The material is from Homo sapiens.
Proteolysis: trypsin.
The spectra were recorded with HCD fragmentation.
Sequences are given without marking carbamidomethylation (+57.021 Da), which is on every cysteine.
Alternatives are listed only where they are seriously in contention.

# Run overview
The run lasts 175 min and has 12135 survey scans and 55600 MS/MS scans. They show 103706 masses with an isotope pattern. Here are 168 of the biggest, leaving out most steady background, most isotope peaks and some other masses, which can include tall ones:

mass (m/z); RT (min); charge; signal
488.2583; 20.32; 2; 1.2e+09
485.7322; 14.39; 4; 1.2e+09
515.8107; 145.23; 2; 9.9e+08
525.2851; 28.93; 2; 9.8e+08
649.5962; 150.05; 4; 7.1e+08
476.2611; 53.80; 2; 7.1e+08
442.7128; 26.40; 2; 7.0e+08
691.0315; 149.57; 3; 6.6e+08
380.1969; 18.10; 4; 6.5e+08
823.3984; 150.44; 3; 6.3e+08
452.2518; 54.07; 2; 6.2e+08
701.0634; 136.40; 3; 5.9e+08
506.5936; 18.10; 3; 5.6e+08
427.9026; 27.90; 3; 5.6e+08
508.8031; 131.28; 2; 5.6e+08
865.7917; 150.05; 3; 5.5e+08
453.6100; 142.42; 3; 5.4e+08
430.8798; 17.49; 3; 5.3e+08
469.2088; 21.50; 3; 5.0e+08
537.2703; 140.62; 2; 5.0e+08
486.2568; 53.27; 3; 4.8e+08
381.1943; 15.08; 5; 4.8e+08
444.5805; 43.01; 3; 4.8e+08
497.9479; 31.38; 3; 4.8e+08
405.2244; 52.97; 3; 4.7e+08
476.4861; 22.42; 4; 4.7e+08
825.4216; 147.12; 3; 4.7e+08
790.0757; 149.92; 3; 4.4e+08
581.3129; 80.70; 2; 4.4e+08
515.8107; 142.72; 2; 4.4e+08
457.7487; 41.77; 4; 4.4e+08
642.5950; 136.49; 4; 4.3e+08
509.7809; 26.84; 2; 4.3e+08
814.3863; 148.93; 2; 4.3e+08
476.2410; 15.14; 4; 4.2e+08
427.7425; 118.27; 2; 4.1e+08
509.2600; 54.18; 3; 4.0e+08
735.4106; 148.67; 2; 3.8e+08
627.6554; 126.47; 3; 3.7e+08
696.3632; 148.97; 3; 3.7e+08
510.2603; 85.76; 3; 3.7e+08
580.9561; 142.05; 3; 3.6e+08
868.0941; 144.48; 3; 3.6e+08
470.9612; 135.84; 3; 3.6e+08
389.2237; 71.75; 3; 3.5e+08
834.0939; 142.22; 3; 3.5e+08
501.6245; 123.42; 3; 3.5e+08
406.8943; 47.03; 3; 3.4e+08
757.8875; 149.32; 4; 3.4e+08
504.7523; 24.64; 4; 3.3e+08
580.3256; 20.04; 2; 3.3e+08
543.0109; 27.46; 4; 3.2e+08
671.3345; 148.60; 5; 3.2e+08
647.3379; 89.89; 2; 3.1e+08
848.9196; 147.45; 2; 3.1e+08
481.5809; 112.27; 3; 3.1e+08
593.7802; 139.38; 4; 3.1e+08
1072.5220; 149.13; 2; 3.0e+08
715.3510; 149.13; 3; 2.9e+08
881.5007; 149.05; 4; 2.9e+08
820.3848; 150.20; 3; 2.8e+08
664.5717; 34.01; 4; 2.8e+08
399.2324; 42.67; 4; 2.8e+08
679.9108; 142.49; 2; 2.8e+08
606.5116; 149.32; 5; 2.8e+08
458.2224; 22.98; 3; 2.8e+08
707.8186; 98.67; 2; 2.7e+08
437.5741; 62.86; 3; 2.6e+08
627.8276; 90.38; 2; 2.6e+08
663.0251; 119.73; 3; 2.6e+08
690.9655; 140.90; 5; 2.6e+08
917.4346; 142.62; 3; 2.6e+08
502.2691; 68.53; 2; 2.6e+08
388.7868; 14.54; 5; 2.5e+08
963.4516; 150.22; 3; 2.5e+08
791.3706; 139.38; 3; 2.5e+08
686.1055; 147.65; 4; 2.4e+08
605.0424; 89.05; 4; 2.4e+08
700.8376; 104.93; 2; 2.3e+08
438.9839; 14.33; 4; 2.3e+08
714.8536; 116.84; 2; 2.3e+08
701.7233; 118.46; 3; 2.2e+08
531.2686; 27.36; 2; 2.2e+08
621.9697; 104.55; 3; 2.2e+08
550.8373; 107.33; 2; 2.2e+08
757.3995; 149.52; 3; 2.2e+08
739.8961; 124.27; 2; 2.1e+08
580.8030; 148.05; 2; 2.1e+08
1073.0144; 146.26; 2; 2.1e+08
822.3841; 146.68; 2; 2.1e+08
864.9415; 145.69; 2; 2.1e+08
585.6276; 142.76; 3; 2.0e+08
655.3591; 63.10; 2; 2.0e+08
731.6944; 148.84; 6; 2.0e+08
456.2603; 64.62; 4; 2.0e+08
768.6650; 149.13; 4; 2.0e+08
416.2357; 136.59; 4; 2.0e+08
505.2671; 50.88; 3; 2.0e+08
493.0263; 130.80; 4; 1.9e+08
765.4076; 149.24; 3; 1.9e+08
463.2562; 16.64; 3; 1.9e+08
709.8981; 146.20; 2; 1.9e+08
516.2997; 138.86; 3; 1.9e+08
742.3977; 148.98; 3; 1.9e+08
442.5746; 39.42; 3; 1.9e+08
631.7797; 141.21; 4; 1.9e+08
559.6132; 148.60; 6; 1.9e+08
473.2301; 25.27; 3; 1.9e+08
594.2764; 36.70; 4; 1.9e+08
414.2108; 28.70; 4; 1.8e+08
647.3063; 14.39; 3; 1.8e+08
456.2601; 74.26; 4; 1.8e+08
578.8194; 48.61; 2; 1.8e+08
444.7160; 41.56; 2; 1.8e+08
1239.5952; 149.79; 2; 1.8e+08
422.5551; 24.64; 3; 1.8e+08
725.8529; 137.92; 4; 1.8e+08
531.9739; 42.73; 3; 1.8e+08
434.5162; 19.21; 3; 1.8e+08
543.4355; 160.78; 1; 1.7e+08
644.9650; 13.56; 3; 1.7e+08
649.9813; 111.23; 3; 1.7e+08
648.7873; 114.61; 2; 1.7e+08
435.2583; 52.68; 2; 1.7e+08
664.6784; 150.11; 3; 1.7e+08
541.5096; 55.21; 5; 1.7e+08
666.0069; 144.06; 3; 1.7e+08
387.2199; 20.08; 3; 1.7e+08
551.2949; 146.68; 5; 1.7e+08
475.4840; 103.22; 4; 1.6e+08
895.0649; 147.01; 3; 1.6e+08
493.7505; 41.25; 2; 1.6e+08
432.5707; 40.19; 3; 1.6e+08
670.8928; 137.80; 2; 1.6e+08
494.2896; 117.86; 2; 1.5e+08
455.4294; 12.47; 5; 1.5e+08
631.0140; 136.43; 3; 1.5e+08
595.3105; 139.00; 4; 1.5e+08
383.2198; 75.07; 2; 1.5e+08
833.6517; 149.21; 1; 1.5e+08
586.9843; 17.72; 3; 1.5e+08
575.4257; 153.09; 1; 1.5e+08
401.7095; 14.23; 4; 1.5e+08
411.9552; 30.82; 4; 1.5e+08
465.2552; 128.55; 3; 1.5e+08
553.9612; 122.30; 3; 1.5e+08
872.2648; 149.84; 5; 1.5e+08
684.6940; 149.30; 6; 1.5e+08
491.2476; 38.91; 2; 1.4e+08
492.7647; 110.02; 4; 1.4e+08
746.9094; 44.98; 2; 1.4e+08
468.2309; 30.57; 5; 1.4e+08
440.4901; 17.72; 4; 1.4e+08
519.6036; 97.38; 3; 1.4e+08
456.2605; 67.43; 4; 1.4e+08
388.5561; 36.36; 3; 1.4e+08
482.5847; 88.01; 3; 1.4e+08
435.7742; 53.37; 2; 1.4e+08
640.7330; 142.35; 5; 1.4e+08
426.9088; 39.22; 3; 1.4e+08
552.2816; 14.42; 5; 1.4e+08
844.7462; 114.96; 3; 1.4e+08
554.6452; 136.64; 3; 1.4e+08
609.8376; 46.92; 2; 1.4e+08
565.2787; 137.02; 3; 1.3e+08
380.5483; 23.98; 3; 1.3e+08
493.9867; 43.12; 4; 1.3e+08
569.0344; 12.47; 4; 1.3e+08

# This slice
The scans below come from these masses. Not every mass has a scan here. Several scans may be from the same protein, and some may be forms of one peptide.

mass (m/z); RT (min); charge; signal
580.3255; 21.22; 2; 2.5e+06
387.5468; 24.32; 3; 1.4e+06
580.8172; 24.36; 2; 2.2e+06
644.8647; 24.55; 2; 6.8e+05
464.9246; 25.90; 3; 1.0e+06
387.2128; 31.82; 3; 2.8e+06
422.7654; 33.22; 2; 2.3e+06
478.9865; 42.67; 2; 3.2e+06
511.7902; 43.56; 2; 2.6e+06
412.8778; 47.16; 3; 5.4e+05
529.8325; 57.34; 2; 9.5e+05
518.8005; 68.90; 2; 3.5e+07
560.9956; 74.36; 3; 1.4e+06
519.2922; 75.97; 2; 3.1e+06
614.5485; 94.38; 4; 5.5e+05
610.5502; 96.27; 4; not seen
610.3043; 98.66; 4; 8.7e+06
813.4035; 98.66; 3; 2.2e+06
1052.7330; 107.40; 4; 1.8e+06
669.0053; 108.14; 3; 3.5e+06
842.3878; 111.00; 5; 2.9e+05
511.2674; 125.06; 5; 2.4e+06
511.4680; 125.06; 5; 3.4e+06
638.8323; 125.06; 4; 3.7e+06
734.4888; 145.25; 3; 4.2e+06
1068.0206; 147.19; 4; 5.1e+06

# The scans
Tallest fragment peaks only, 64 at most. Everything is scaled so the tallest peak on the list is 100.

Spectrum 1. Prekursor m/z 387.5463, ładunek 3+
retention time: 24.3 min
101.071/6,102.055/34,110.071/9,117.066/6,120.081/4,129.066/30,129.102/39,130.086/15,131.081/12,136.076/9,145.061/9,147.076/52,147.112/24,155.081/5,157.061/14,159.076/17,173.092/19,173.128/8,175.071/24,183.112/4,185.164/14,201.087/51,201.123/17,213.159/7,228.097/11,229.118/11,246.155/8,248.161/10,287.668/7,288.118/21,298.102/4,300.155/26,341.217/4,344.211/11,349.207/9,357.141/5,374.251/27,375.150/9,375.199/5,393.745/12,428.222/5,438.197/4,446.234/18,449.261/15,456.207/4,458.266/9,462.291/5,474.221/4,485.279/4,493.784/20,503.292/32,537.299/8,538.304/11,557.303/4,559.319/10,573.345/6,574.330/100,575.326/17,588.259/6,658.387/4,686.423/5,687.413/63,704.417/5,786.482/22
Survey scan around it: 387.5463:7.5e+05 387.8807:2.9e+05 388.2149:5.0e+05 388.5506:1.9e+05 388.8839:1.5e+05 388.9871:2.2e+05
Fragment ions: 147.112 [y1+] | 374.251 [y3+] | 503.292 [y4+] | 574.330 [y5+] | 287.668 [y5++] | 687.413 [y6+] | 344.211 [y6++] | 786.482 [y7+] | 393.745 [y7++] | 458.266 [y8++] | 493.784 [y9++] | 537.299 [y10++] | 175.071 [b2+] | 375.150 [b4+] | 474.221 [b5+] | 129.102 [y1-H2O+] | 130.086 [y1-NH3+] | 485.279 [y4-H2O+] | 557.303 [y5-NH3+] | 449.261 [y8-H2O++] | 157.061 [b2-H2O+] | 228.097 [b3-H2O+] | 357.141 [b4-H2O+] | 456.207 [b5-H2O+] | 147.076 [a2+] | 131.081 [SA-CO internal] | 159.076 [SA internal] | 173.092 [AE-CO internal] | 185.164 [VI-CO internal] | 201.087 [AE internal] | 201.123 [EV-CO internal] | 213.159 [VI internal] | 229.118 [EV internal] | 288.118 [SAE internal] | 300.155 [AEV internal] | 428.222 [AQ(+0.98)AR internal] | 102.055 [imm. E]
Proposed peptide: SSAEVIAQ(+0.98)ARK [0.99]

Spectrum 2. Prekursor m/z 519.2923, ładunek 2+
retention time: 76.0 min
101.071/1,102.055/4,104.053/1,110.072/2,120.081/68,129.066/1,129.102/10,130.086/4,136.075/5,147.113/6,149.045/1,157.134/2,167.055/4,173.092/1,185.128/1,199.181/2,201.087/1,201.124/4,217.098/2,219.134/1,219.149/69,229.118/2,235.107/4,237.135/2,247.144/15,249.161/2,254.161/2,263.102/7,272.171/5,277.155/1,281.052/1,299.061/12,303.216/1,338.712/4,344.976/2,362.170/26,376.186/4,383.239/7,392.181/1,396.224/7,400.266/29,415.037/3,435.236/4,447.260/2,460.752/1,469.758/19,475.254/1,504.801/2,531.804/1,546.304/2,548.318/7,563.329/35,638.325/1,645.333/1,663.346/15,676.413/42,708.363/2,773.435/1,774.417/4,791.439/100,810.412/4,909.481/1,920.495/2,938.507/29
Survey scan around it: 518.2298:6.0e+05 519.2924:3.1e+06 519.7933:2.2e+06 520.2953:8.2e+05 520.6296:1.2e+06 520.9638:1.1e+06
Fragment ions: 147.113 [y1+] | 303.216 [y2+] | 400.266 [y3+] | 563.329 [y4+] | 676.413 [y5+] | 338.712 [y5++] | 791.439 [y6+] | 396.224 [y6++] | 938.507 [y7+] | 469.758 [y7++] | 247.144 [b2+] | 362.170 [b3+] | 475.254 [b4+] | 129.102 [y1-H2O+] | 130.086 [y1-NH3+] | 383.239 [y3-NH3+] | 546.304 [y4-NH3+] | 774.417 [y6-NH3+] | 219.149 [a2+] | 447.260 [a4+] | 201.124 [N(+0.98)L-CO internal] | 229.118 [N(+0.98)L internal] | 235.107 [FN(+0.98)-CO internal] | 249.161 [LY-CO internal] | 254.161 [PR internal] | 263.102 [FN(+0.98) internal] | 277.155 [LY internal] | 376.186 [FN(+0.98)L internal] | 392.181 [N(+0.98)LY internal] | 120.081 [imm. F] | 136.075 [imm. Y]
Proposed peptide: VFN(+0.98)LYPRK [0.99]

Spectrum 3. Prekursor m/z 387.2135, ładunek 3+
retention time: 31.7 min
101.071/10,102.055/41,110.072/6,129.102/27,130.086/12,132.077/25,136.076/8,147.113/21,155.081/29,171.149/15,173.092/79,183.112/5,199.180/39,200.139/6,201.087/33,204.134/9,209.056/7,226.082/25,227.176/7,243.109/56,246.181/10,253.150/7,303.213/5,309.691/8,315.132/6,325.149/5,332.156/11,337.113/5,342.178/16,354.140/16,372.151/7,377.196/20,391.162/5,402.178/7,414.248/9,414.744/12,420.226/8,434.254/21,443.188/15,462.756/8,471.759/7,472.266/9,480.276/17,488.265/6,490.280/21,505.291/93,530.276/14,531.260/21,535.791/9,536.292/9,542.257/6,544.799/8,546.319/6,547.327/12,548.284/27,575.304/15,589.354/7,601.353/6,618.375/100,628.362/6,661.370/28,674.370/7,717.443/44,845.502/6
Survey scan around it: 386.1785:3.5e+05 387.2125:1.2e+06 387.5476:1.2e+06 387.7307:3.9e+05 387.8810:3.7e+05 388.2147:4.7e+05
Fragment ions: 147.113 [y1+] | 303.213 [y2+] | 434.254 [y3+] | 505.291 [y4+] | 253.150 [y4++] | 618.375 [y5+] | 309.691 [y5++] | 717.443 [y6+] | 845.502 [y7+] | 480.276 [y8++] | 544.799 [y9++] | 201.087 [b2+] | 315.132 [b3+] | 443.188 [b4+] | 542.257 [b5+] | 129.102 [y1-H2O+] | 130.086 [y1-NH3+] | 488.265 [y4-NH3+] | 601.353 [y5-NH3+] | 414.744 [y7-NH3++] | 471.759 [y8-NH3++] | 535.791 [y9-H2O++] | 173.092 [a2+] | 243.109 [NQ internal] | 342.178 [NQV internal] | 354.140 [ENQ-H2O internal] | 372.151 [ENQ internal] | 472.266 [LAMR internal] | 101.071 [imm. Q] | 102.055 [imm. E] | 536.292 [y9-H2O++ M+1]
Proposed peptide: AENQVLAMRK [0.99]

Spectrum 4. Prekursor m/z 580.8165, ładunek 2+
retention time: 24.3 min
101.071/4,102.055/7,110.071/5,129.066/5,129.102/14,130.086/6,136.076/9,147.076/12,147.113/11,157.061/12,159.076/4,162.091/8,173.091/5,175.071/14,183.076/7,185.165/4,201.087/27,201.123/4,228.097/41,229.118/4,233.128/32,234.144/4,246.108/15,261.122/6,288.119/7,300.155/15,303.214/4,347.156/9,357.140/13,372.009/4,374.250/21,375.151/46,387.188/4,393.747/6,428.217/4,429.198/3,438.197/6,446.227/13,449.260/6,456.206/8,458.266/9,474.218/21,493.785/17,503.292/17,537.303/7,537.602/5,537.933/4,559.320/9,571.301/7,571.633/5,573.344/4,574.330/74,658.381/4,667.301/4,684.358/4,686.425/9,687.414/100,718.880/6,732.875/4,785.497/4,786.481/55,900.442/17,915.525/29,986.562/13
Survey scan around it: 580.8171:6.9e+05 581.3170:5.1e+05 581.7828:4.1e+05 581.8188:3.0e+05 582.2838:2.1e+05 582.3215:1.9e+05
Same neutral mass as scan 1, in a different charge state and at about the same time. The peaks in common include that scan's y4+, y5+, y6+, y7+, y7++, y8++, y9++ and y10++.
Fragment ions: 147.113 [y1+] | 303.214 [y2+] | 374.250 [y3+] | 503.292 [y4+] | 574.330 [y5+] | 687.414 [y6+] | 786.481 [y7+] | 393.747 [y7++] | 915.525 [y8+] | 458.266 [y8++] | 986.562 [y9+] | 493.785 [y9++] | 537.303 [y10++] | 175.071 [b2+] | 246.108 [b3+] | 375.151 [b4+] | 474.218 [b5+] | 129.102 [y1-H2O+] | 130.086 [y1-NH3+] | 449.260 [y8-H2O++] | 157.061 [b2-H2O+] | 228.097 [b3-H2O+] | 357.140 [b4-H2O+] | 456.206 [b5-H2O+] | 147.076 [a2+] | 347.156 [a4+] | 446.227 [a5+] | 159.076 [SA internal] | 173.091 [AE-CO internal] | 183.076 [AE-H2O internal] | 201.087 [AE internal] | 201.123 [EV-CO internal] | 229.118 [EV internal] | 288.119 [SAE internal] | 300.155 [AEV internal] | 387.188 [SAEV internal] | 102.055 [imm. E]
Proposed peptide: SSAEVIAQ(+0.98)ARK [0.99]

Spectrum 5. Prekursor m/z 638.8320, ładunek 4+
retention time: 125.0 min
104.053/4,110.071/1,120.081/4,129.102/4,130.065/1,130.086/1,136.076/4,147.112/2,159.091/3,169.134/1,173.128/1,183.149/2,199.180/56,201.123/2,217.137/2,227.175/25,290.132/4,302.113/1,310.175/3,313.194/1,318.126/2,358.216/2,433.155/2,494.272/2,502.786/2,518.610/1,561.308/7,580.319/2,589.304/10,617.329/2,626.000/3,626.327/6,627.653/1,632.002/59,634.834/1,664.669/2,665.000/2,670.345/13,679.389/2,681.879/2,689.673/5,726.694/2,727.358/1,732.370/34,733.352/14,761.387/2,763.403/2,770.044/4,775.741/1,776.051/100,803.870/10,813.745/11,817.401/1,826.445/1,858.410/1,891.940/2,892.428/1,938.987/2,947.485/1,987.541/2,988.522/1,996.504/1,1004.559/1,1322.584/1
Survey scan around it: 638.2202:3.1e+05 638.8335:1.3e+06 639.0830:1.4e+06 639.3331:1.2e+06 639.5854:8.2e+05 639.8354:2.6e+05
Fragment ions: 147.112 [y1+] | 1004.559 [y8+] | 502.786 [y8++] | 681.879 [y12++] | 763.403 [y13++] | 561.308 [y14+++] | 632.002 [y16+++] | 670.345 [y17+++] | 732.370 [y18+++] | 776.051 [y19+++] | 813.745 [y20+++] | 227.175 [b2+] | 358.216 [b3+] | 129.102 [y1-H2O+] | 130.086 [y1-NH3+] | 313.194 [y5-H2O++] | 987.541 [y8-NH3+] | 494.272 [y8-NH3++] | 938.987 [y16-NH3++] | 996.504 [y17-NH3++] | 199.180 [a2+] | 173.128 [TV-CO internal] | 201.123 [TV internal] | 290.132 [MW-CO internal] | 302.113 [WD internal] | 318.126 [MW internal] | 433.155 [MWD internal] | 104.053 [imm. M] | 136.076 [imm. Y] | 159.091 [imm. W]
Proposed peptide: LIMWDPDRYGTTVPYTSRRPK [0.99]

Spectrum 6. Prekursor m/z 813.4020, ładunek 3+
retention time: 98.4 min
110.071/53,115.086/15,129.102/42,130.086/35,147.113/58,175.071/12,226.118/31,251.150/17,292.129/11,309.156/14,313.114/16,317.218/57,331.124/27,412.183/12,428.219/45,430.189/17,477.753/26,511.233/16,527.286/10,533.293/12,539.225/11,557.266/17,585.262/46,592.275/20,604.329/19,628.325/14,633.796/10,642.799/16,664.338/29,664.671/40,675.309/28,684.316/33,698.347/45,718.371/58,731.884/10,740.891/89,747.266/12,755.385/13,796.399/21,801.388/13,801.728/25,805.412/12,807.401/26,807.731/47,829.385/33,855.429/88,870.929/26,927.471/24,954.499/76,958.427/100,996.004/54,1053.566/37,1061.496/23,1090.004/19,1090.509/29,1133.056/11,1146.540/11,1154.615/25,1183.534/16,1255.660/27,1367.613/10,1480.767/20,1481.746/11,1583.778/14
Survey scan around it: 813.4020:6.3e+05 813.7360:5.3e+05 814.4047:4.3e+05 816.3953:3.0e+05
Fragment ions: 147.113 [y1+] | 317.218 [y3+] | 533.293 [y5+] | 604.329 [y6+] | 718.371 [y7+] | 855.429 [y8+] | 428.219 [y8++] | 954.499 [y9+] | 477.753 [y9++] | 1053.566 [y10+] | 527.286 [y10++] | 1154.615 [y11+] | 1255.660 [y12+] | 1480.767 [y14+] | 740.891 [y14++] | 805.412 [y15++] | 870.929 [y16++] | 927.471 [y17++] | 996.004 [y18++] | 755.385 [y21+++] | 175.071 [b2+] | 585.262 [b6+] | 698.347 [b7+] | 829.385 [b8+] | 958.427 [b9+] | 1183.534 [b11+] | 592.275 [b11++] | 642.799 [b12++] | 1583.778 [b15+] | 1061.496 [b20++] | 1090.004 [b21++] | 1146.540 [b22++] | 129.102 [y1-H2O+] | 130.086 [y1-NH3+] | 731.884 [y14-H2O++] | 796.399 [y15-H2O++] | 331.124 [b4-H2O+] | 430.189 [b5-H2O+] | 633.796 [b12-H2O++] | 1367.613 [b13-H2O+] | 684.316 [b13-H2O++] | 557.266 [a6+] | 801.388 [a8+] | 807.401 [precursor-H2O+++] | 807.731 [precursor-NH3+++] | 226.118 [PQ internal] | 251.150 [HL internal] | 511.233 [HLME internal] | 110.071 [imm. H] | 1090.509 [b21++ M+1]
Proposed peptide: SSSSVHLMEPQTTVVHNATDGIK [0.99]

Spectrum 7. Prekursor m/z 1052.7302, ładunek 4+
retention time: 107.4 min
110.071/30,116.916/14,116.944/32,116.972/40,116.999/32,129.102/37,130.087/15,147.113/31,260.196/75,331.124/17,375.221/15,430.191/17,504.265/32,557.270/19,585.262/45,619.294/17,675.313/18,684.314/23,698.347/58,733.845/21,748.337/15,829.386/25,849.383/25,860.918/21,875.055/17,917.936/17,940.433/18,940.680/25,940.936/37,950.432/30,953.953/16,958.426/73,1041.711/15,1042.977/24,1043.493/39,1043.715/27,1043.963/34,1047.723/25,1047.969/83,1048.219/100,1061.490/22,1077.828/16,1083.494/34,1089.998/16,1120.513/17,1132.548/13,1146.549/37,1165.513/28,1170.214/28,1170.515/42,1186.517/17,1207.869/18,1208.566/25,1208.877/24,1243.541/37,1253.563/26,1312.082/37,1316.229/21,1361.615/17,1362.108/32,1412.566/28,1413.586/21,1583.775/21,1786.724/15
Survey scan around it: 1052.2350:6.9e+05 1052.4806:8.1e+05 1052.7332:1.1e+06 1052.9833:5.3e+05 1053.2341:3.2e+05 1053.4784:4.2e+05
Fragment ions: 147.113 [y1+] | 260.196 [y2+] | 375.221 [y3+] | 504.265 [y4+] | 619.294 [y5+] | 748.337 [y6+] | 849.383 [y7+] | 950.432 [y8+] | 1165.513 [y10+] | 1412.566 [y12+] | 1786.724 [y16+] | 1042.977 [y19++] | 1186.517 [y22++] | 1243.541 [y23++] | 1312.082 [y24++] | 875.055 [y24+++] | 1361.615 [y25++] | 1083.494 [y30+++] | 1170.214 [y32+++] | 1207.869 [y33+++] | 1253.563 [y34+++] | 585.262 [b6+] | 698.347 [b7+] | 829.386 [b8+] | 958.426 [b9+] | 1583.775 [b15+] | 860.918 [b16++] | 917.936 [b17++] | 1061.490 [b20++] | 1089.998 [b21++] | 1146.549 [b22++] | 1316.229 [b37+++] | 129.102 [y1-H2O+] | 130.087 [y1-NH3+] | 331.124 [b4-H2O+] | 430.191 [b5-H2O+] | 940.433 [b9-H2O+] | 684.314 [b13-H2O++] | 733.845 [b14-H2O++] | 557.270 [a6+] | 1047.723 [precursor-H2O++++] | 1047.969 [precursor-NH3++++] | 110.071 [imm. H] | 1048.219 [precursor-NH3++++ M+1] | 1362.108 [y25++ M+1]
Proposed peptide: SSSSVHLMEPQTTVVHNATDGIKGSTESCNTTTEDEDLK picked at isotope +2 [0.98]

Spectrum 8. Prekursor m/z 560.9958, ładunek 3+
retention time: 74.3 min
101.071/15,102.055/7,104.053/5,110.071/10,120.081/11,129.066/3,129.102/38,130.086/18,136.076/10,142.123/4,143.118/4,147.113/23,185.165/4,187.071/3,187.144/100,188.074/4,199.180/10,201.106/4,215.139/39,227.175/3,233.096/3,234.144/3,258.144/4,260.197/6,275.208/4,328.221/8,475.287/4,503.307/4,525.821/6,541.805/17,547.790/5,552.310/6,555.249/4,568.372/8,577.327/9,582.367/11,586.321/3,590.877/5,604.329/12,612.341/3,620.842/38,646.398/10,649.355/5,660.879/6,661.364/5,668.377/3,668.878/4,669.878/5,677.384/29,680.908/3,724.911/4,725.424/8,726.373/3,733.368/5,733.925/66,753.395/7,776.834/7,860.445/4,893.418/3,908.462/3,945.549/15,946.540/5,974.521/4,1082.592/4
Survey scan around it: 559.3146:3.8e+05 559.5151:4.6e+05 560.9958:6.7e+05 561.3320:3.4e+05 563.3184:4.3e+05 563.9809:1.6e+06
Fragment ions: 147.113 [y1+] | 260.197 [y2+] | 187.144 [y3++] | 945.549 [y9+] | 541.805 [y10++] | 577.327 [y11++] | 620.842 [y12++] | 677.384 [y13++] | 733.925 [y14++] | 215.139 [b2+] | 328.221 [b3+] | 129.102 [y1-H2O+] | 130.086 [y1-NH3+] | 668.377 [y13-H2O++] | 199.180 [IL-CO internal] | 227.175 [IL internal] | 110.071 [imm. H] | 668.878 [y13-H2O++ M+1]
Proposed peptide: TILISAHGNSSRALLK [0.99]

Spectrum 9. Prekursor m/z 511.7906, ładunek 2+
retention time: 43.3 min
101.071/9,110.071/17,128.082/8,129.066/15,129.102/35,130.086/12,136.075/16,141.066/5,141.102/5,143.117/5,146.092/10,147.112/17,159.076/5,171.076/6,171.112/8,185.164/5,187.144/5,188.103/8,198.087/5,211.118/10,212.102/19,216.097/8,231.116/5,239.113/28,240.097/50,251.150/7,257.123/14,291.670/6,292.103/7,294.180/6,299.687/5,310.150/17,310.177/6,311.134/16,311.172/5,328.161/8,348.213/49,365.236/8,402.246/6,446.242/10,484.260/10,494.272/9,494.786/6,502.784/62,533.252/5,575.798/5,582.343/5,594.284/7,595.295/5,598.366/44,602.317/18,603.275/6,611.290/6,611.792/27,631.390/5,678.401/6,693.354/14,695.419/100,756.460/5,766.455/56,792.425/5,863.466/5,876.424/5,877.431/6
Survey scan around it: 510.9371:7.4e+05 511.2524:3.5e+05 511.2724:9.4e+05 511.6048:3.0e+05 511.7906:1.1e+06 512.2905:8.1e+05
Fragment ions: 402.246 [y3+] | 598.366 [y5+] | 299.687 [y5++] | 695.419 [y6+] | 348.213 [y6++] | 766.455 [y7+] | 257.123 [b2+] | 328.161 [b3+] | 446.242 [b8++] | 239.113 [b2-H2O+] | 240.097 [b2-NH3+] | 310.150 [b3-H2O+] | 311.134 [b3-NH3+] | 101.071 [a1+] | 502.784 [precursor-H2O++] | 294.180 [PPV internal]
Proposed peptide: QQAPPVRNL [0.99]

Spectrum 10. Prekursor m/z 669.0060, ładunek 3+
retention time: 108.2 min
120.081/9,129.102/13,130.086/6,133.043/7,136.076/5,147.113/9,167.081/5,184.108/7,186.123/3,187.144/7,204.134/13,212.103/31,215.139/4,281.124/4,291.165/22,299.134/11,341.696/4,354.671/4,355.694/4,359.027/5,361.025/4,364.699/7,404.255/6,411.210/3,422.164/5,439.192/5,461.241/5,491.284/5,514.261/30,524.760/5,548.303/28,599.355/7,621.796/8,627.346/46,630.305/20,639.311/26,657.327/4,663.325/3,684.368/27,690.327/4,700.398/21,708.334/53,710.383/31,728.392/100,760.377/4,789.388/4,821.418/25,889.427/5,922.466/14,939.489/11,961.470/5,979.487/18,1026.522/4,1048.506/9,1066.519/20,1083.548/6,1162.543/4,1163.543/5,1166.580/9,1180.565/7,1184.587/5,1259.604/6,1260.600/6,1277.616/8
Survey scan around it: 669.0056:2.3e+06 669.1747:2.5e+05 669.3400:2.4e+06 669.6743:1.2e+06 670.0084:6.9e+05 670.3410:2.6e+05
Fragment ions: 147.113 [y1+] | 204.134 [y2+] | 291.165 [y3+] | 491.284 [y5+] | 548.303 [y6+] | 708.334 [y7+] | 354.671 [y7++] | 821.418 [y8+] | 411.210 [y8++] | 922.466 [y9+] | 979.487 [y10+] | 1066.519 [y11+] | 1180.565 [y12+] | 1277.616 [y13+] | 639.311 [y13++] | 514.261 [b4+] | 627.346 [b5+] | 728.392 [b6+] | 364.699 [b6++] | 939.489 [b8+] | 1026.522 [b9+] | 1083.548 [b10+] | 1184.587 [b11+] | 129.102 [y1-H2O+] | 130.086 [y1-NH3+] | 186.123 [y2-H2O+] | 690.327 [y7-H2O+] | 961.470 [y10-H2O+] | 1048.506 [y11-H2O+] | 524.760 [y11-H2O++] | 1162.543 [y12-H2O+] | 1163.543 [y12-NH3+] | 1259.604 [y13-H2O+] | 630.305 [y13-H2O++] | 184.108 [b3-H2O++] | 710.383 [b6-H2O+] | 355.694 [b6-H2O++] | 461.241 [b8-H2O++] | 1166.580 [b11-H2O+] | 599.355 [a5+] | 700.398 [a6+] | 663.325 [precursor-NH3+++] | 187.144 [LT-CO internal] | 212.103 [PN internal] | 215.139 [LT internal] | 281.124 [PNS-H2O internal] | 299.134 [PNS internal] | 133.043 [imm. C(cam)] | 1260.600 [y13-H2O+ M+1]
Proposed peptide: RDLELTPNSGTLCGSLSGK [0.99]

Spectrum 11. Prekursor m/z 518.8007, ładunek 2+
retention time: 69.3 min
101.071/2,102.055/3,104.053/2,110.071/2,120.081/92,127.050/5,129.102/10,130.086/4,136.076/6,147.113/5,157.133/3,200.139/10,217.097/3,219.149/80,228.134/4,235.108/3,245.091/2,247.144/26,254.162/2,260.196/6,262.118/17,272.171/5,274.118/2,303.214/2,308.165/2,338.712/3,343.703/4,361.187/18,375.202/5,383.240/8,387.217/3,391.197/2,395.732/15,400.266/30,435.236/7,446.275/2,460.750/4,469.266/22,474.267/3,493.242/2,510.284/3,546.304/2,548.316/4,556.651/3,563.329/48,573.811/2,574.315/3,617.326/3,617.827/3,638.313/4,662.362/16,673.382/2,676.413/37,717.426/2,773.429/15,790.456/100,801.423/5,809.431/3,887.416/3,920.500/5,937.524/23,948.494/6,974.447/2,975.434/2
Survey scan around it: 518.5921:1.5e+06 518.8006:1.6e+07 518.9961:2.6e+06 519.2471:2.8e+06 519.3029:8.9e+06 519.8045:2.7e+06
Against scan 2, this peptide measures about 0.98 Da lighter. Recurring here: scan 2's b2+, y1+, y2+, y3+, y4+, y5+ and y5++. Moved by the same mass, divided by the ion's charge: scan 2's b3+ to 361.187, b4+ to 474.267, y6+ to 790.456, y6++ to 395.732, y7+ to 937.524.
Fragment ions: 147.113 [y1+] | 303.214 [y2+] | 400.266 [y3+] | 563.329 [y4+] | 676.413 [y5+] | 338.712 [y5++] | 790.456 [y6+] | 395.732 [y6++] | 937.524 [y7+] | 469.266 [y7++] | 247.144 [b2+] | 361.187 [b3+] | 474.267 [b4+] | 129.102 [y1-H2O+] | 130.086 [y1-NH3+] | 383.240 [y3-NH3+] | 546.304 [y4-NH3+] | 773.429 [y6-NH3+] | 387.217 [y6-NH3++] | 920.500 [y7-NH3+] | 460.750 [y7-NH3++] | 219.149 [a2+] | 446.275 [a4+] | 510.284 [precursor-NH3++] | 200.139 [NL-CO internal] | 228.134 [NL internal] | 254.162 [PR internal] | 262.118 [FN internal] | 375.202 [FNL internal] | 391.197 [NLY internal] | 120.081 [imm. F] | 136.076 [imm. Y]
Proposed peptide: VFNLYPRK [0.99]

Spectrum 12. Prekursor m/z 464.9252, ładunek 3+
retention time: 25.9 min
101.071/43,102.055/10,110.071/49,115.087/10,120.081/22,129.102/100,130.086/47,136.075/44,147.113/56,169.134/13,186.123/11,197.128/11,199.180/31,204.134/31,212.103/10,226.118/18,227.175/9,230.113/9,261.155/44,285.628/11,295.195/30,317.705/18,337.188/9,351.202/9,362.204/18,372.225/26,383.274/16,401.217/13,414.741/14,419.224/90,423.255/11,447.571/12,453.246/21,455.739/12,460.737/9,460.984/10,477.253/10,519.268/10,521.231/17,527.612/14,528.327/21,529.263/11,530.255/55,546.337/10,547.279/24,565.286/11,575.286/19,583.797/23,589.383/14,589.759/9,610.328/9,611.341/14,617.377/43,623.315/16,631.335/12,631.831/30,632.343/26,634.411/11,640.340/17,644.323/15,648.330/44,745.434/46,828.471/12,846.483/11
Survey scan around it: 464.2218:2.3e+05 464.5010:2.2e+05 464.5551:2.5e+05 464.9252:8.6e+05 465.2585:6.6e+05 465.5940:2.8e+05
Fragment ions: 147.113 [y1+] | 204.134 [y2+] | 261.155 [y3+] | 362.204 [y4+] | 419.224 [y5+] | 547.279 [y6+] | 648.330 [y7+] | 583.797 [y11++] | 640.340 [y12++] | 227.175 [b2+] | 383.274 [b3+] | 546.337 [b4+] | 617.377 [b5+] | 745.434 [b6+] | 846.483 [b7+] | 129.102 [y1-H2O+] | 130.086 [y1-NH3+] | 186.123 [y2-H2O+] | 401.217 [y5-H2O+] | 530.255 [y6-NH3+] | 575.286 [y11-NH3++] | 631.335 [y12-H2O++] | 631.831 [y12-NH3++] | 528.327 [b4-H2O+] | 828.471 [b7-H2O+] | 414.741 [b7-H2O++] | 199.180 [a2+] | 589.383 [a5+] | 212.103 [QT-H2O internal] | 230.113 [QT internal] | 519.268 [RYAQ internal] | 101.071 [imm. Q] | 136.075 [imm. Y]
Proposed peptide: LLRYAQTQGTGGK [0.99]

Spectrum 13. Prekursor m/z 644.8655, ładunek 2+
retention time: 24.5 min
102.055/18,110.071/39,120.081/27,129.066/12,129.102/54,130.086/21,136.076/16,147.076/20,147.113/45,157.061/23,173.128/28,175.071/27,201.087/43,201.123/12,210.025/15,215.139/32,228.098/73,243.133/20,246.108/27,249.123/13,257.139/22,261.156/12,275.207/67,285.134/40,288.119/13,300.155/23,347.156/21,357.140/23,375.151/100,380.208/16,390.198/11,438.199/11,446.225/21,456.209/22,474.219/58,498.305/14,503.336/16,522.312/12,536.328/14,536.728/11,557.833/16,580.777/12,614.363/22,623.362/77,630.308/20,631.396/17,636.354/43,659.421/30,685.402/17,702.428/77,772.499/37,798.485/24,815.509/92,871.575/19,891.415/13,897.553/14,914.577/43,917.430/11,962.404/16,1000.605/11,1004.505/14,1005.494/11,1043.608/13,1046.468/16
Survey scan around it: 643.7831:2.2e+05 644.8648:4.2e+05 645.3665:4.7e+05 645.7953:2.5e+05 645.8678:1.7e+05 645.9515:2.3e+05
Compared with scan 4, the neutral mass is about 128.10 Da heavier. Recurring here: that scan's b2+, b3+, b4+, b5+ and y1+. Shifted by that mass, divided by the ion's charge: that scan's y5+ to 702.428 (y6+ here), y6+ to 815.509 (y7+ here), y7+ to 914.577 (y8+ here), y8++ to 522.312 (y9++ here), y9++ to 557.833 (y10++ here).
Fragment ions: 147.113 [y1+] | 275.207 [y2+] | 702.428 [y6+] | 815.509 [y7+] | 914.577 [y8+] | 522.312 [y9++] | 557.833 [y10++] | 175.071 [b2+] | 246.108 [b3+] | 375.151 [b4+] | 474.219 [b5+] | 129.102 [y1-H2O+] | 130.086 [y1-NH3+] | 614.363 [y5-NH3+] | 685.402 [y6-NH3+] | 798.485 [y7-NH3+] | 897.553 [y8-NH3+] | 157.061 [b2-H2O+] | 228.098 [b3-H2O+] | 357.140 [b4-H2O+] | 456.209 [b5-H2O+] | 147.076 [a2+] | 347.156 [a4+] | 446.225 [a5+] | 636.354 [precursor-NH3++] | 201.087 [AE internal] | 288.119 [SAE internal] | 300.155 [AEV internal] | 102.055 [imm. E]
Proposed peptide: SSAEVIAQAR(+0.98)KK [0.90]

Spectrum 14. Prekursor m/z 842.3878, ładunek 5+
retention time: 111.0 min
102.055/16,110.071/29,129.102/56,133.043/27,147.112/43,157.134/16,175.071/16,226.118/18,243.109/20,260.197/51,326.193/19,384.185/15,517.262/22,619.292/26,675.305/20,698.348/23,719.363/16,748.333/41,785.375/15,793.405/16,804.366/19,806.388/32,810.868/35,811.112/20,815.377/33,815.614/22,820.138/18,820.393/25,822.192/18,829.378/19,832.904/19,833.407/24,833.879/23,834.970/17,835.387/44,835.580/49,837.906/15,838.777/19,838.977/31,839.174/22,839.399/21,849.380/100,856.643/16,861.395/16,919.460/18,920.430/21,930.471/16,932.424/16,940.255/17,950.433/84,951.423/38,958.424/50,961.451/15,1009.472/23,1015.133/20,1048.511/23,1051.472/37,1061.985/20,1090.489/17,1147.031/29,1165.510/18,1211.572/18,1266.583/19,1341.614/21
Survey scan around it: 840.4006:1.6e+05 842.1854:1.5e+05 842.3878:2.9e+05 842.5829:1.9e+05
Fragment ions: 147.112 [y1+] | 260.197 [y2+] | 619.292 [y5+] | 748.333 [y6+] | 849.380 [y7+] | 950.433 [y8+] | 1051.472 [y9+] | 1165.510 [y10+] | 175.071 [b2+] | 698.348 [b7+] | 829.378 [b8+] | 958.424 [b9+] | 1061.985 [b20++] | 1090.489 [b21++] | 1147.031 [b22++] | 961.451 [b28+++] | 129.102 [y1-H2O+] | 932.424 [y8-H2O+] | 1266.583 [b12-H2O+] | 838.777 [precursor-NH3^5] | 102.055 [imm. E] | 110.071 [imm. H] | 133.043 [imm. C(cam)] | 838.977 [precursor-NH3^5 M+1] | 839.174 [precursor-NH3^5 M+2]
Proposed peptide: SSSSVHLMEPQTTVVHN(+0.98)ATDGIKGSTESCNTTTEDEDLK picked at isotope +1 [0.55]; alternatively SSSSVHLMEPQTTVVHNATDGIKGSTESCNTTTEDEDLK picked at isotope +2 [0.25]; alternatively SSSSVHLMEPQ(+0.98)TTVVHNATDGIKGSTESCNTTTEDEDLK picked at isotope +1 [0.05]

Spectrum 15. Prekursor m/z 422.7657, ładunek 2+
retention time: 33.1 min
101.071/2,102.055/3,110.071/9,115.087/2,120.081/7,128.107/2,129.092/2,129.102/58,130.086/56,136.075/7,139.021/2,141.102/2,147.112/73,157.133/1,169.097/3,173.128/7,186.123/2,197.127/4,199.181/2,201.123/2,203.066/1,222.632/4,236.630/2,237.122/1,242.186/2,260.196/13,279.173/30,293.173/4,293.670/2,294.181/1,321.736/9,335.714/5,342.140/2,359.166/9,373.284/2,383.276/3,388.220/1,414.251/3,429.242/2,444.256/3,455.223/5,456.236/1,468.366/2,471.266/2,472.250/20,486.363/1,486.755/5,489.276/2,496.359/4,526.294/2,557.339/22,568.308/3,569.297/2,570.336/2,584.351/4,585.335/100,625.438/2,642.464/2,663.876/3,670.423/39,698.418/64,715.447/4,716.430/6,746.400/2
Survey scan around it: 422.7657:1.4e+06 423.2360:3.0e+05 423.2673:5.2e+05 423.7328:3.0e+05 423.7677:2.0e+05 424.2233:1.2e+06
Fragment ions: 147.112 [y1+] | 260.196 [y2+] | 373.284 [y3+] | 486.363 [y4+] | 642.464 [y5+] | 321.736 [y5++] | 203.066 [b2+] | 359.166 [b3+] | 472.250 [b4+] | 236.630 [b4++] | 585.335 [b5+] | 293.173 [b5++] | 698.418 [b6+] | 129.102 [y1-H2O+] | 130.086 [y1-NH3+] | 242.186 [y2-H2O+] | 625.438 [y5-NH3+] | 342.140 [b3-NH3+] | 455.223 [b4-NH3+] | 568.308 [b5-NH3+] | 444.256 [a4+] | 557.339 [a5+] | 670.423 [a6+] | 414.251 [precursor-NH3++] | 383.276 [RLL internal] | 496.359 [RLLI internal]
Proposed peptide: SDRLLIK [0.99]

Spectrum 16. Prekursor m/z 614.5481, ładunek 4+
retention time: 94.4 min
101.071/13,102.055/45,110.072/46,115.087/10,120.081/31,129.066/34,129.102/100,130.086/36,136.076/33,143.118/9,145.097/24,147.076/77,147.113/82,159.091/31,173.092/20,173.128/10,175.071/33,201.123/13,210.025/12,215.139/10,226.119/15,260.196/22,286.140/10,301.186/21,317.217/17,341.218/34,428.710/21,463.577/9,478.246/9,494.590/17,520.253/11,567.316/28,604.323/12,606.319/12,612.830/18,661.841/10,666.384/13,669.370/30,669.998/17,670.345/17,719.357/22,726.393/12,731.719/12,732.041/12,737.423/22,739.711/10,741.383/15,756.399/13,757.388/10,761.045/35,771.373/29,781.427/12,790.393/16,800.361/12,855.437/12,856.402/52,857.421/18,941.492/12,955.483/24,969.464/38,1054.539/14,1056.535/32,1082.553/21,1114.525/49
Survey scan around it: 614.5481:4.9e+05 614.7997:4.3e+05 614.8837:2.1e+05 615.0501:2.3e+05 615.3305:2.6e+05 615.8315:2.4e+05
Relative to scan 6, the neutral mass is about 16.98 Da heavier. The peaks in common include scan 6's b2+, y1+, y3+ and y6+. Shifted by that mass, divided by the ion's charge: that scan's y21+++ to 761.045.
Fragment ions: 147.113 [y1+] | 260.196 [y2+] | 317.217 [y3+] | 604.323 [y6+] | 719.357 [y7+] | 428.710 [y8++] | 286.140 [y8+++] | 955.483 [y9+] | 478.246 [y9++] | 1054.539 [y10+] | 741.383 [y14++] | 494.590 [y14+++] | 669.998 [y18+++] | 732.041 [y20+++] | 761.045 [y21+++] | 175.071 [b2+] | 129.102 [y1-H2O+] | 130.086 [y1-NH3+] | 147.076 [a2+] | 101.071 [imm. Q] | 102.055 [imm. E] | 110.072 [imm. H]
Proposed peptide: SSSSVHLM(+15.99)EPQTTVVHN(+0.98)ATDGIK [0.95]

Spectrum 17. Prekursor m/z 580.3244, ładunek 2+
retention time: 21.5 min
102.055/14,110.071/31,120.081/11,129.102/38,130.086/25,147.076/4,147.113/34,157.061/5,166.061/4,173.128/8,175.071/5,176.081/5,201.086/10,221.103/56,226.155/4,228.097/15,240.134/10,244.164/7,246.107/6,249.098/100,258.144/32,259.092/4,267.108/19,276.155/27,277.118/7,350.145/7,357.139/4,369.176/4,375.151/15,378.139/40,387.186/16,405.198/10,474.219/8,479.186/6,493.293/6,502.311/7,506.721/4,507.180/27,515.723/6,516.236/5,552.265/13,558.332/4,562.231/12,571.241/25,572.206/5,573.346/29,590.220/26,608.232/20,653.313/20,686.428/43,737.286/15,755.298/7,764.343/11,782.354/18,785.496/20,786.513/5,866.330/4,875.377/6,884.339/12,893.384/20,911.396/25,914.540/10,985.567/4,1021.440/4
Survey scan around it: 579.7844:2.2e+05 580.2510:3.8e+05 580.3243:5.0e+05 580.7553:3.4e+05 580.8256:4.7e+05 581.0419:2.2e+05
Against scan 1, the neutral mass is about 0.98 Da lighter. Shared peaks include scan 1's b2+, b4+, b5+ and y1+. Shifted by that mass, divided by the ion's charge: scan 1's y4+ to 502.311, y5+ to 573.346, y6+ to 686.428, y7+ to 785.496, y9++ to 493.293.
Fragment ions: 147.113 [y1+] | 502.311 [y4+] | 573.346 [y5+] | 686.428 [y6+] | 785.496 [y7+] | 914.540 [y8+] | 985.567 [y9+] | 493.293 [y9++] | 175.071 [b2+] | 246.107 [b3+] | 375.151 [b4+] | 474.219 [b5+] | 129.102 [y1-H2O+] | 130.086 [y1-NH3+] | 157.061 [b2-H2O+] | 228.097 [b3-H2O+] | 357.139 [b4-H2O+] | 147.076 [a2+] | 387.186 [SAEV internal] | 102.055 [imm. E]
Proposed peptide: SSAEVIAQARK [0.99]

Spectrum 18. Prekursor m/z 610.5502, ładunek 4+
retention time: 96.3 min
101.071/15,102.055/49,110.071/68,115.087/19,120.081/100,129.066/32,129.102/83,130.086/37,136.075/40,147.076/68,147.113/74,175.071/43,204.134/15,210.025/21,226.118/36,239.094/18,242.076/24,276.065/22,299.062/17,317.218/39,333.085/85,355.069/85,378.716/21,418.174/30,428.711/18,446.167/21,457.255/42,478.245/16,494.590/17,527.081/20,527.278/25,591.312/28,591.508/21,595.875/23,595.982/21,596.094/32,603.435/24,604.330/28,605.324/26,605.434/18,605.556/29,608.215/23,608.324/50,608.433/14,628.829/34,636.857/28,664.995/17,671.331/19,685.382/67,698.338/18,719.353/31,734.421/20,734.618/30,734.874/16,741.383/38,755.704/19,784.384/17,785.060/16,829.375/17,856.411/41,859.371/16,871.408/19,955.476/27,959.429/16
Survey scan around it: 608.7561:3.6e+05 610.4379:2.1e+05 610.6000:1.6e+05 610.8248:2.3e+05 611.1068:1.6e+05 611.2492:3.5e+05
Relative to scan 6, this peptide measures about 0.99 Da heavier. Shared peaks include that scan's b2+, b7+, b8+, y1+, y3+ and y6+. Moved by the same mass, divided by the ion's charge: that scan's y7+ to 719.353, y8+ to 856.411, y8++ to 428.711, y9+ to 955.476, y9++ to 478.245.
Fragment ions: 147.113 [y1+] | 317.218 [y3+] | 604.330 [y6+] | 719.353 [y7+] | 856.411 [y8+] | 428.711 [y8++] | 955.476 [y9+] | 478.245 [y9++] | 628.829 [y12++] | 741.383 [y14++] | 494.590 [y14+++] | 871.408 [y16++] | 755.704 [y21+++] | 175.071 [b2+] | 698.338 [b7+] | 829.375 [b8+] | 129.102 [y1-H2O+] | 130.086 [y1-NH3+] | 147.076 [a2+] | 527.278 [PQTTV internal] | 101.071 [imm. Q] | 102.055 [imm. E] | 110.071 [imm. H]
Proposed peptide: SSSSVHLMEPQTTVVHN(+0.98)ATDGIK [0.98]

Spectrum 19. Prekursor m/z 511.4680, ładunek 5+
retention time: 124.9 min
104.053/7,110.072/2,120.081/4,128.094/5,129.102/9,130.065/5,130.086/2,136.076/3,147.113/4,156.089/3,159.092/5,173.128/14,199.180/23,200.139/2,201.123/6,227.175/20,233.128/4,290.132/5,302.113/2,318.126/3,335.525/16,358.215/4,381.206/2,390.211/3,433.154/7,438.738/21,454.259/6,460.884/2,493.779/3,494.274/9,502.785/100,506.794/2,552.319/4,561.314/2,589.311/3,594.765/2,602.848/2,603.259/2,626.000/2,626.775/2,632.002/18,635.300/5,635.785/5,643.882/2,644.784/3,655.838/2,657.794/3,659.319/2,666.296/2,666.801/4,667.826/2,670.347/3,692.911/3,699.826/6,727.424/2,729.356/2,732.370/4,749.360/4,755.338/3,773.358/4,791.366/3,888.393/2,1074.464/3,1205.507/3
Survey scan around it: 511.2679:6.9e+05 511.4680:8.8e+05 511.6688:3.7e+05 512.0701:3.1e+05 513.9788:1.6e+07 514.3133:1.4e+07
Fragment ions: 147.113 [y1+] | 454.259 [y7++] | 502.785 [y8++] | 335.525 [y8+++] | 552.319 [y9++] | 602.848 [y10++] | 561.314 [y14+++] | 632.002 [y16+++] | 670.347 [y17+++] | 732.370 [y18+++] | 227.175 [b2+] | 358.215 [b3+] | 659.319 [b5+] | 129.102 [y1-H2O+] | 130.086 [y1-NH3+] | 727.424 [y6-NH3+] | 493.779 [y8-H2O++] | 494.274 [y8-NH3++] | 199.180 [a2+] | 173.128 [TV-CO internal] | 201.123 [TV internal] | 290.132 [MW-CO internal] | 302.113 [WD internal] | 318.126 [MW internal] | 433.154 [MWD internal] | 104.053 [imm. M] | 136.076 [imm. Y] | 159.092 [imm. W]
Proposed peptide: LIMWDPDRYGTTVPYTSRRPK picked at isotope +1 [0.99]

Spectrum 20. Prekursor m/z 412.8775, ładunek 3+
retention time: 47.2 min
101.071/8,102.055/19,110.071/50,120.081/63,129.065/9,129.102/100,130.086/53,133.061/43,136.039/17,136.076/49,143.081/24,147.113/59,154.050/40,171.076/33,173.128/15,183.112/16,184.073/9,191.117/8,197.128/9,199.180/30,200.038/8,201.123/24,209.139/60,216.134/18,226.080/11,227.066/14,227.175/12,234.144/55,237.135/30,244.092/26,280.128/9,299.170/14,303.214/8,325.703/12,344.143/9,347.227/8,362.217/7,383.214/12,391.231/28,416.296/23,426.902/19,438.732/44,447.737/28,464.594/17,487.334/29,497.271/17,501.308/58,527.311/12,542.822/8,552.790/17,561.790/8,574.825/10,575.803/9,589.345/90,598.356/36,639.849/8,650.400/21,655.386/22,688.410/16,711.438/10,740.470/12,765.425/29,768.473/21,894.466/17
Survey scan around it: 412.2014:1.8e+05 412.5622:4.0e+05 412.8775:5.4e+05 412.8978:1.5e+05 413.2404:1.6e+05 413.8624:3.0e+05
Fragment ions: 147.113 [y1+] | 303.214 [y2+] | 416.296 [y3+] | 487.334 [y4+] | 650.400 [y5+] | 325.703 [y5++] | 765.425 [y6+] | 383.214 [y6++] | 894.466 [y7+] | 447.737 [y7++] | 497.271 [y8++] | 244.092 [b2+] | 129.102 [y1-H2O+] | 130.086 [y1-NH3+] | 438.732 [y7-H2O++] | 552.790 [y9-NH3++] | 226.080 [b2-H2O+] | 227.066 [b2-NH3+] | 344.143 [VED internal] | 101.071 [imm. Q] | 102.055 [imm. E] | 136.076 [imm. Y]
Proposed peptide: DQVEDYALRK [0.99]

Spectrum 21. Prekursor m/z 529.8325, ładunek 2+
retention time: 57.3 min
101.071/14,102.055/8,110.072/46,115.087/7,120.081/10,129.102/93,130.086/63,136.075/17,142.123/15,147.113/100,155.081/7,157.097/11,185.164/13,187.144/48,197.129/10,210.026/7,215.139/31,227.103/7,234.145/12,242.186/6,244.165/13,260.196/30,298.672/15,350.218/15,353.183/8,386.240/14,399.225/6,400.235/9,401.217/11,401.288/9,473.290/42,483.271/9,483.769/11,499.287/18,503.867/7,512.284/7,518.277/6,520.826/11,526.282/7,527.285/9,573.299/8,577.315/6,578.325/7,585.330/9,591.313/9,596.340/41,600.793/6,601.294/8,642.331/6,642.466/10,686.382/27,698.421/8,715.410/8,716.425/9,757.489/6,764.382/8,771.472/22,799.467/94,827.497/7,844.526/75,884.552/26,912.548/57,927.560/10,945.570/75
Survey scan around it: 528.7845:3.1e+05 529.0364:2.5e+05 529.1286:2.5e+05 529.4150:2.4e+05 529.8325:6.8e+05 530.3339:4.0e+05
Relative to scan 15, the neutral mass is about 214.13 Da heavier. Shared peaks include that scan's y1+, y2+ and y5+. Shifted by that mass, divided by the ion's charge: that scan's b3+ to 573.299 (b5+ here), b4+ to 686.382 (b6+ here), b5+ to 799.467 (b7+ here), b5++ to 400.235 (b7++ here), b6+ to 912.548 (b8+ here).
Fragment ions: 147.113 [y1+] | 260.196 [y2+] | 642.466 [y5+] | 757.489 [y6+] | 844.526 [y7+] | 945.570 [y8+] | 473.290 [y8++] | 215.139 [b2+] | 573.299 [b5+] | 686.382 [b6+] | 799.467 [b7+] | 400.235 [b7++] | 912.548 [b8+] | 129.102 [y1-H2O+] | 130.086 [y1-NH3+] | 242.186 [y2-H2O+] | 827.497 [y7-NH3+] | 927.560 [y8-H2O+] | 197.129 [b2-H2O+] | 187.144 [a2+] | 771.472 [a7+] | 884.552 [a8+] | 520.826 [precursor-H2O++]
Proposed peptide: ITSDRLLIK [0.99]

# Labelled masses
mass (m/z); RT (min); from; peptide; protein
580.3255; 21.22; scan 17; SSAEVIAQARK; DPYSL2
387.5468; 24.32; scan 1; SSAEVIAQ(+0.98)ARK; DPYSL2
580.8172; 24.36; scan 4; SSAEVIAQ(+0.98)ARK; DPYSL2
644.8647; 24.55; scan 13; SSAEVIAQAR(+0.98)KK; DPYSL2
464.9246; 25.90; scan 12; LLRYAQTQGTGGK; MTR
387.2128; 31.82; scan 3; AENQVLAMRK; BCAP31
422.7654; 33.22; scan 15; SDRLLIK; DPYSL2 (or a close relative)
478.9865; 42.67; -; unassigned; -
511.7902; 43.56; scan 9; QQAPPVRNL; DPYSL2
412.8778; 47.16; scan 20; DQVEDYALRK; MTR
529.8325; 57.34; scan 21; ITSDRLLIK; DPYSL2 (or a close relative)
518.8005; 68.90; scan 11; VFNLYPRK; DPYSL2
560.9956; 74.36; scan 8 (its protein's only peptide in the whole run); TILISAHGNSSRALLK; BPGM (rests on one peptide)
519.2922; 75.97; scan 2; VFN(+0.98)LYPRK; DPYSL2
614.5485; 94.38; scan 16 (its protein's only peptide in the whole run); SSSSVHLM(+15.99)EPQTTVVHN(+0.98)ATDGIK; CAMK2G (rests on one peptide)
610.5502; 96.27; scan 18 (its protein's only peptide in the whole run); SSSSVHLMEPQTTVVHN(+0.98)ATDGIK; CAMK2G (rests on one peptide)
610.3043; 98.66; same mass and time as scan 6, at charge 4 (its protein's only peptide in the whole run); SSSSVHLMEPQTTVVHNATDGIK; CAMK2G (rests on one peptide)
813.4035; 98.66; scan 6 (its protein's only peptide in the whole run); SSSSVHLMEPQTTVVHNATDGIK; CAMK2G (rests on one peptide)
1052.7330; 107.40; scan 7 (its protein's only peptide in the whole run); SSSSVHLMEPQTTVVHNATDGIKGSTESCNTTTEDEDLK picked at isotope +2; CAMK2G (rests on one peptide)
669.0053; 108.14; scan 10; RDLELTPNSGTLCGSLSGK; MPP2
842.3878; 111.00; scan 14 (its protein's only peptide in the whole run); SSSSVHLMEPQTTVVHN(+0.98)ATDGIKGSTESCNTTTEDEDLK picked at isotope +1 (uncertain); CAMK2G (rests on one peptide)
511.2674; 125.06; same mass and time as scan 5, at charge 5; LIMWDPDRYGTTVPYTSRRPK; MPP2
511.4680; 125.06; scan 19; LIMWDPDRYGTTVPYTSRRPK picked at isotope +1; MPP2
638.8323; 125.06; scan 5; LIMWDPDRYGTTVPYTSRRPK; MPP2
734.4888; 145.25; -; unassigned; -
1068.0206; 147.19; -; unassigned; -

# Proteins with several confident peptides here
- Scans 1, 2, 4, 9, 11, 13, 15, 17 and 21: 6 peptides of Dihydropyrimidinase-related protein 2 (DPYSL2, Q16555). These scans cover residues 12-20, 259-270, 391-398 and 526-534 of its 572 residues. 2 of the peptides could also come from a close relative.
- Scans 5, 10 and 19: 2 peptides of MAGUK p55 subfamily member 2 (MPP2, Q14168). These scans cover residues 322-340 and 394-414 of its 576 residues.
- Scans 6, 7, 14, 16 and 18: 2 peptides of Isoform 5 of Calcium/calmodulin-dependent protein kinase type II subunit gamma (CAMK2G, Q13555-5). These scans cover residues 355-393 of its 527 residues.
- Scans 12 and 20: 2 peptides of Methionine synthase (MTR, Q99707). These scans cover residues 646-658 and 1236-1245 of its 1265 residues.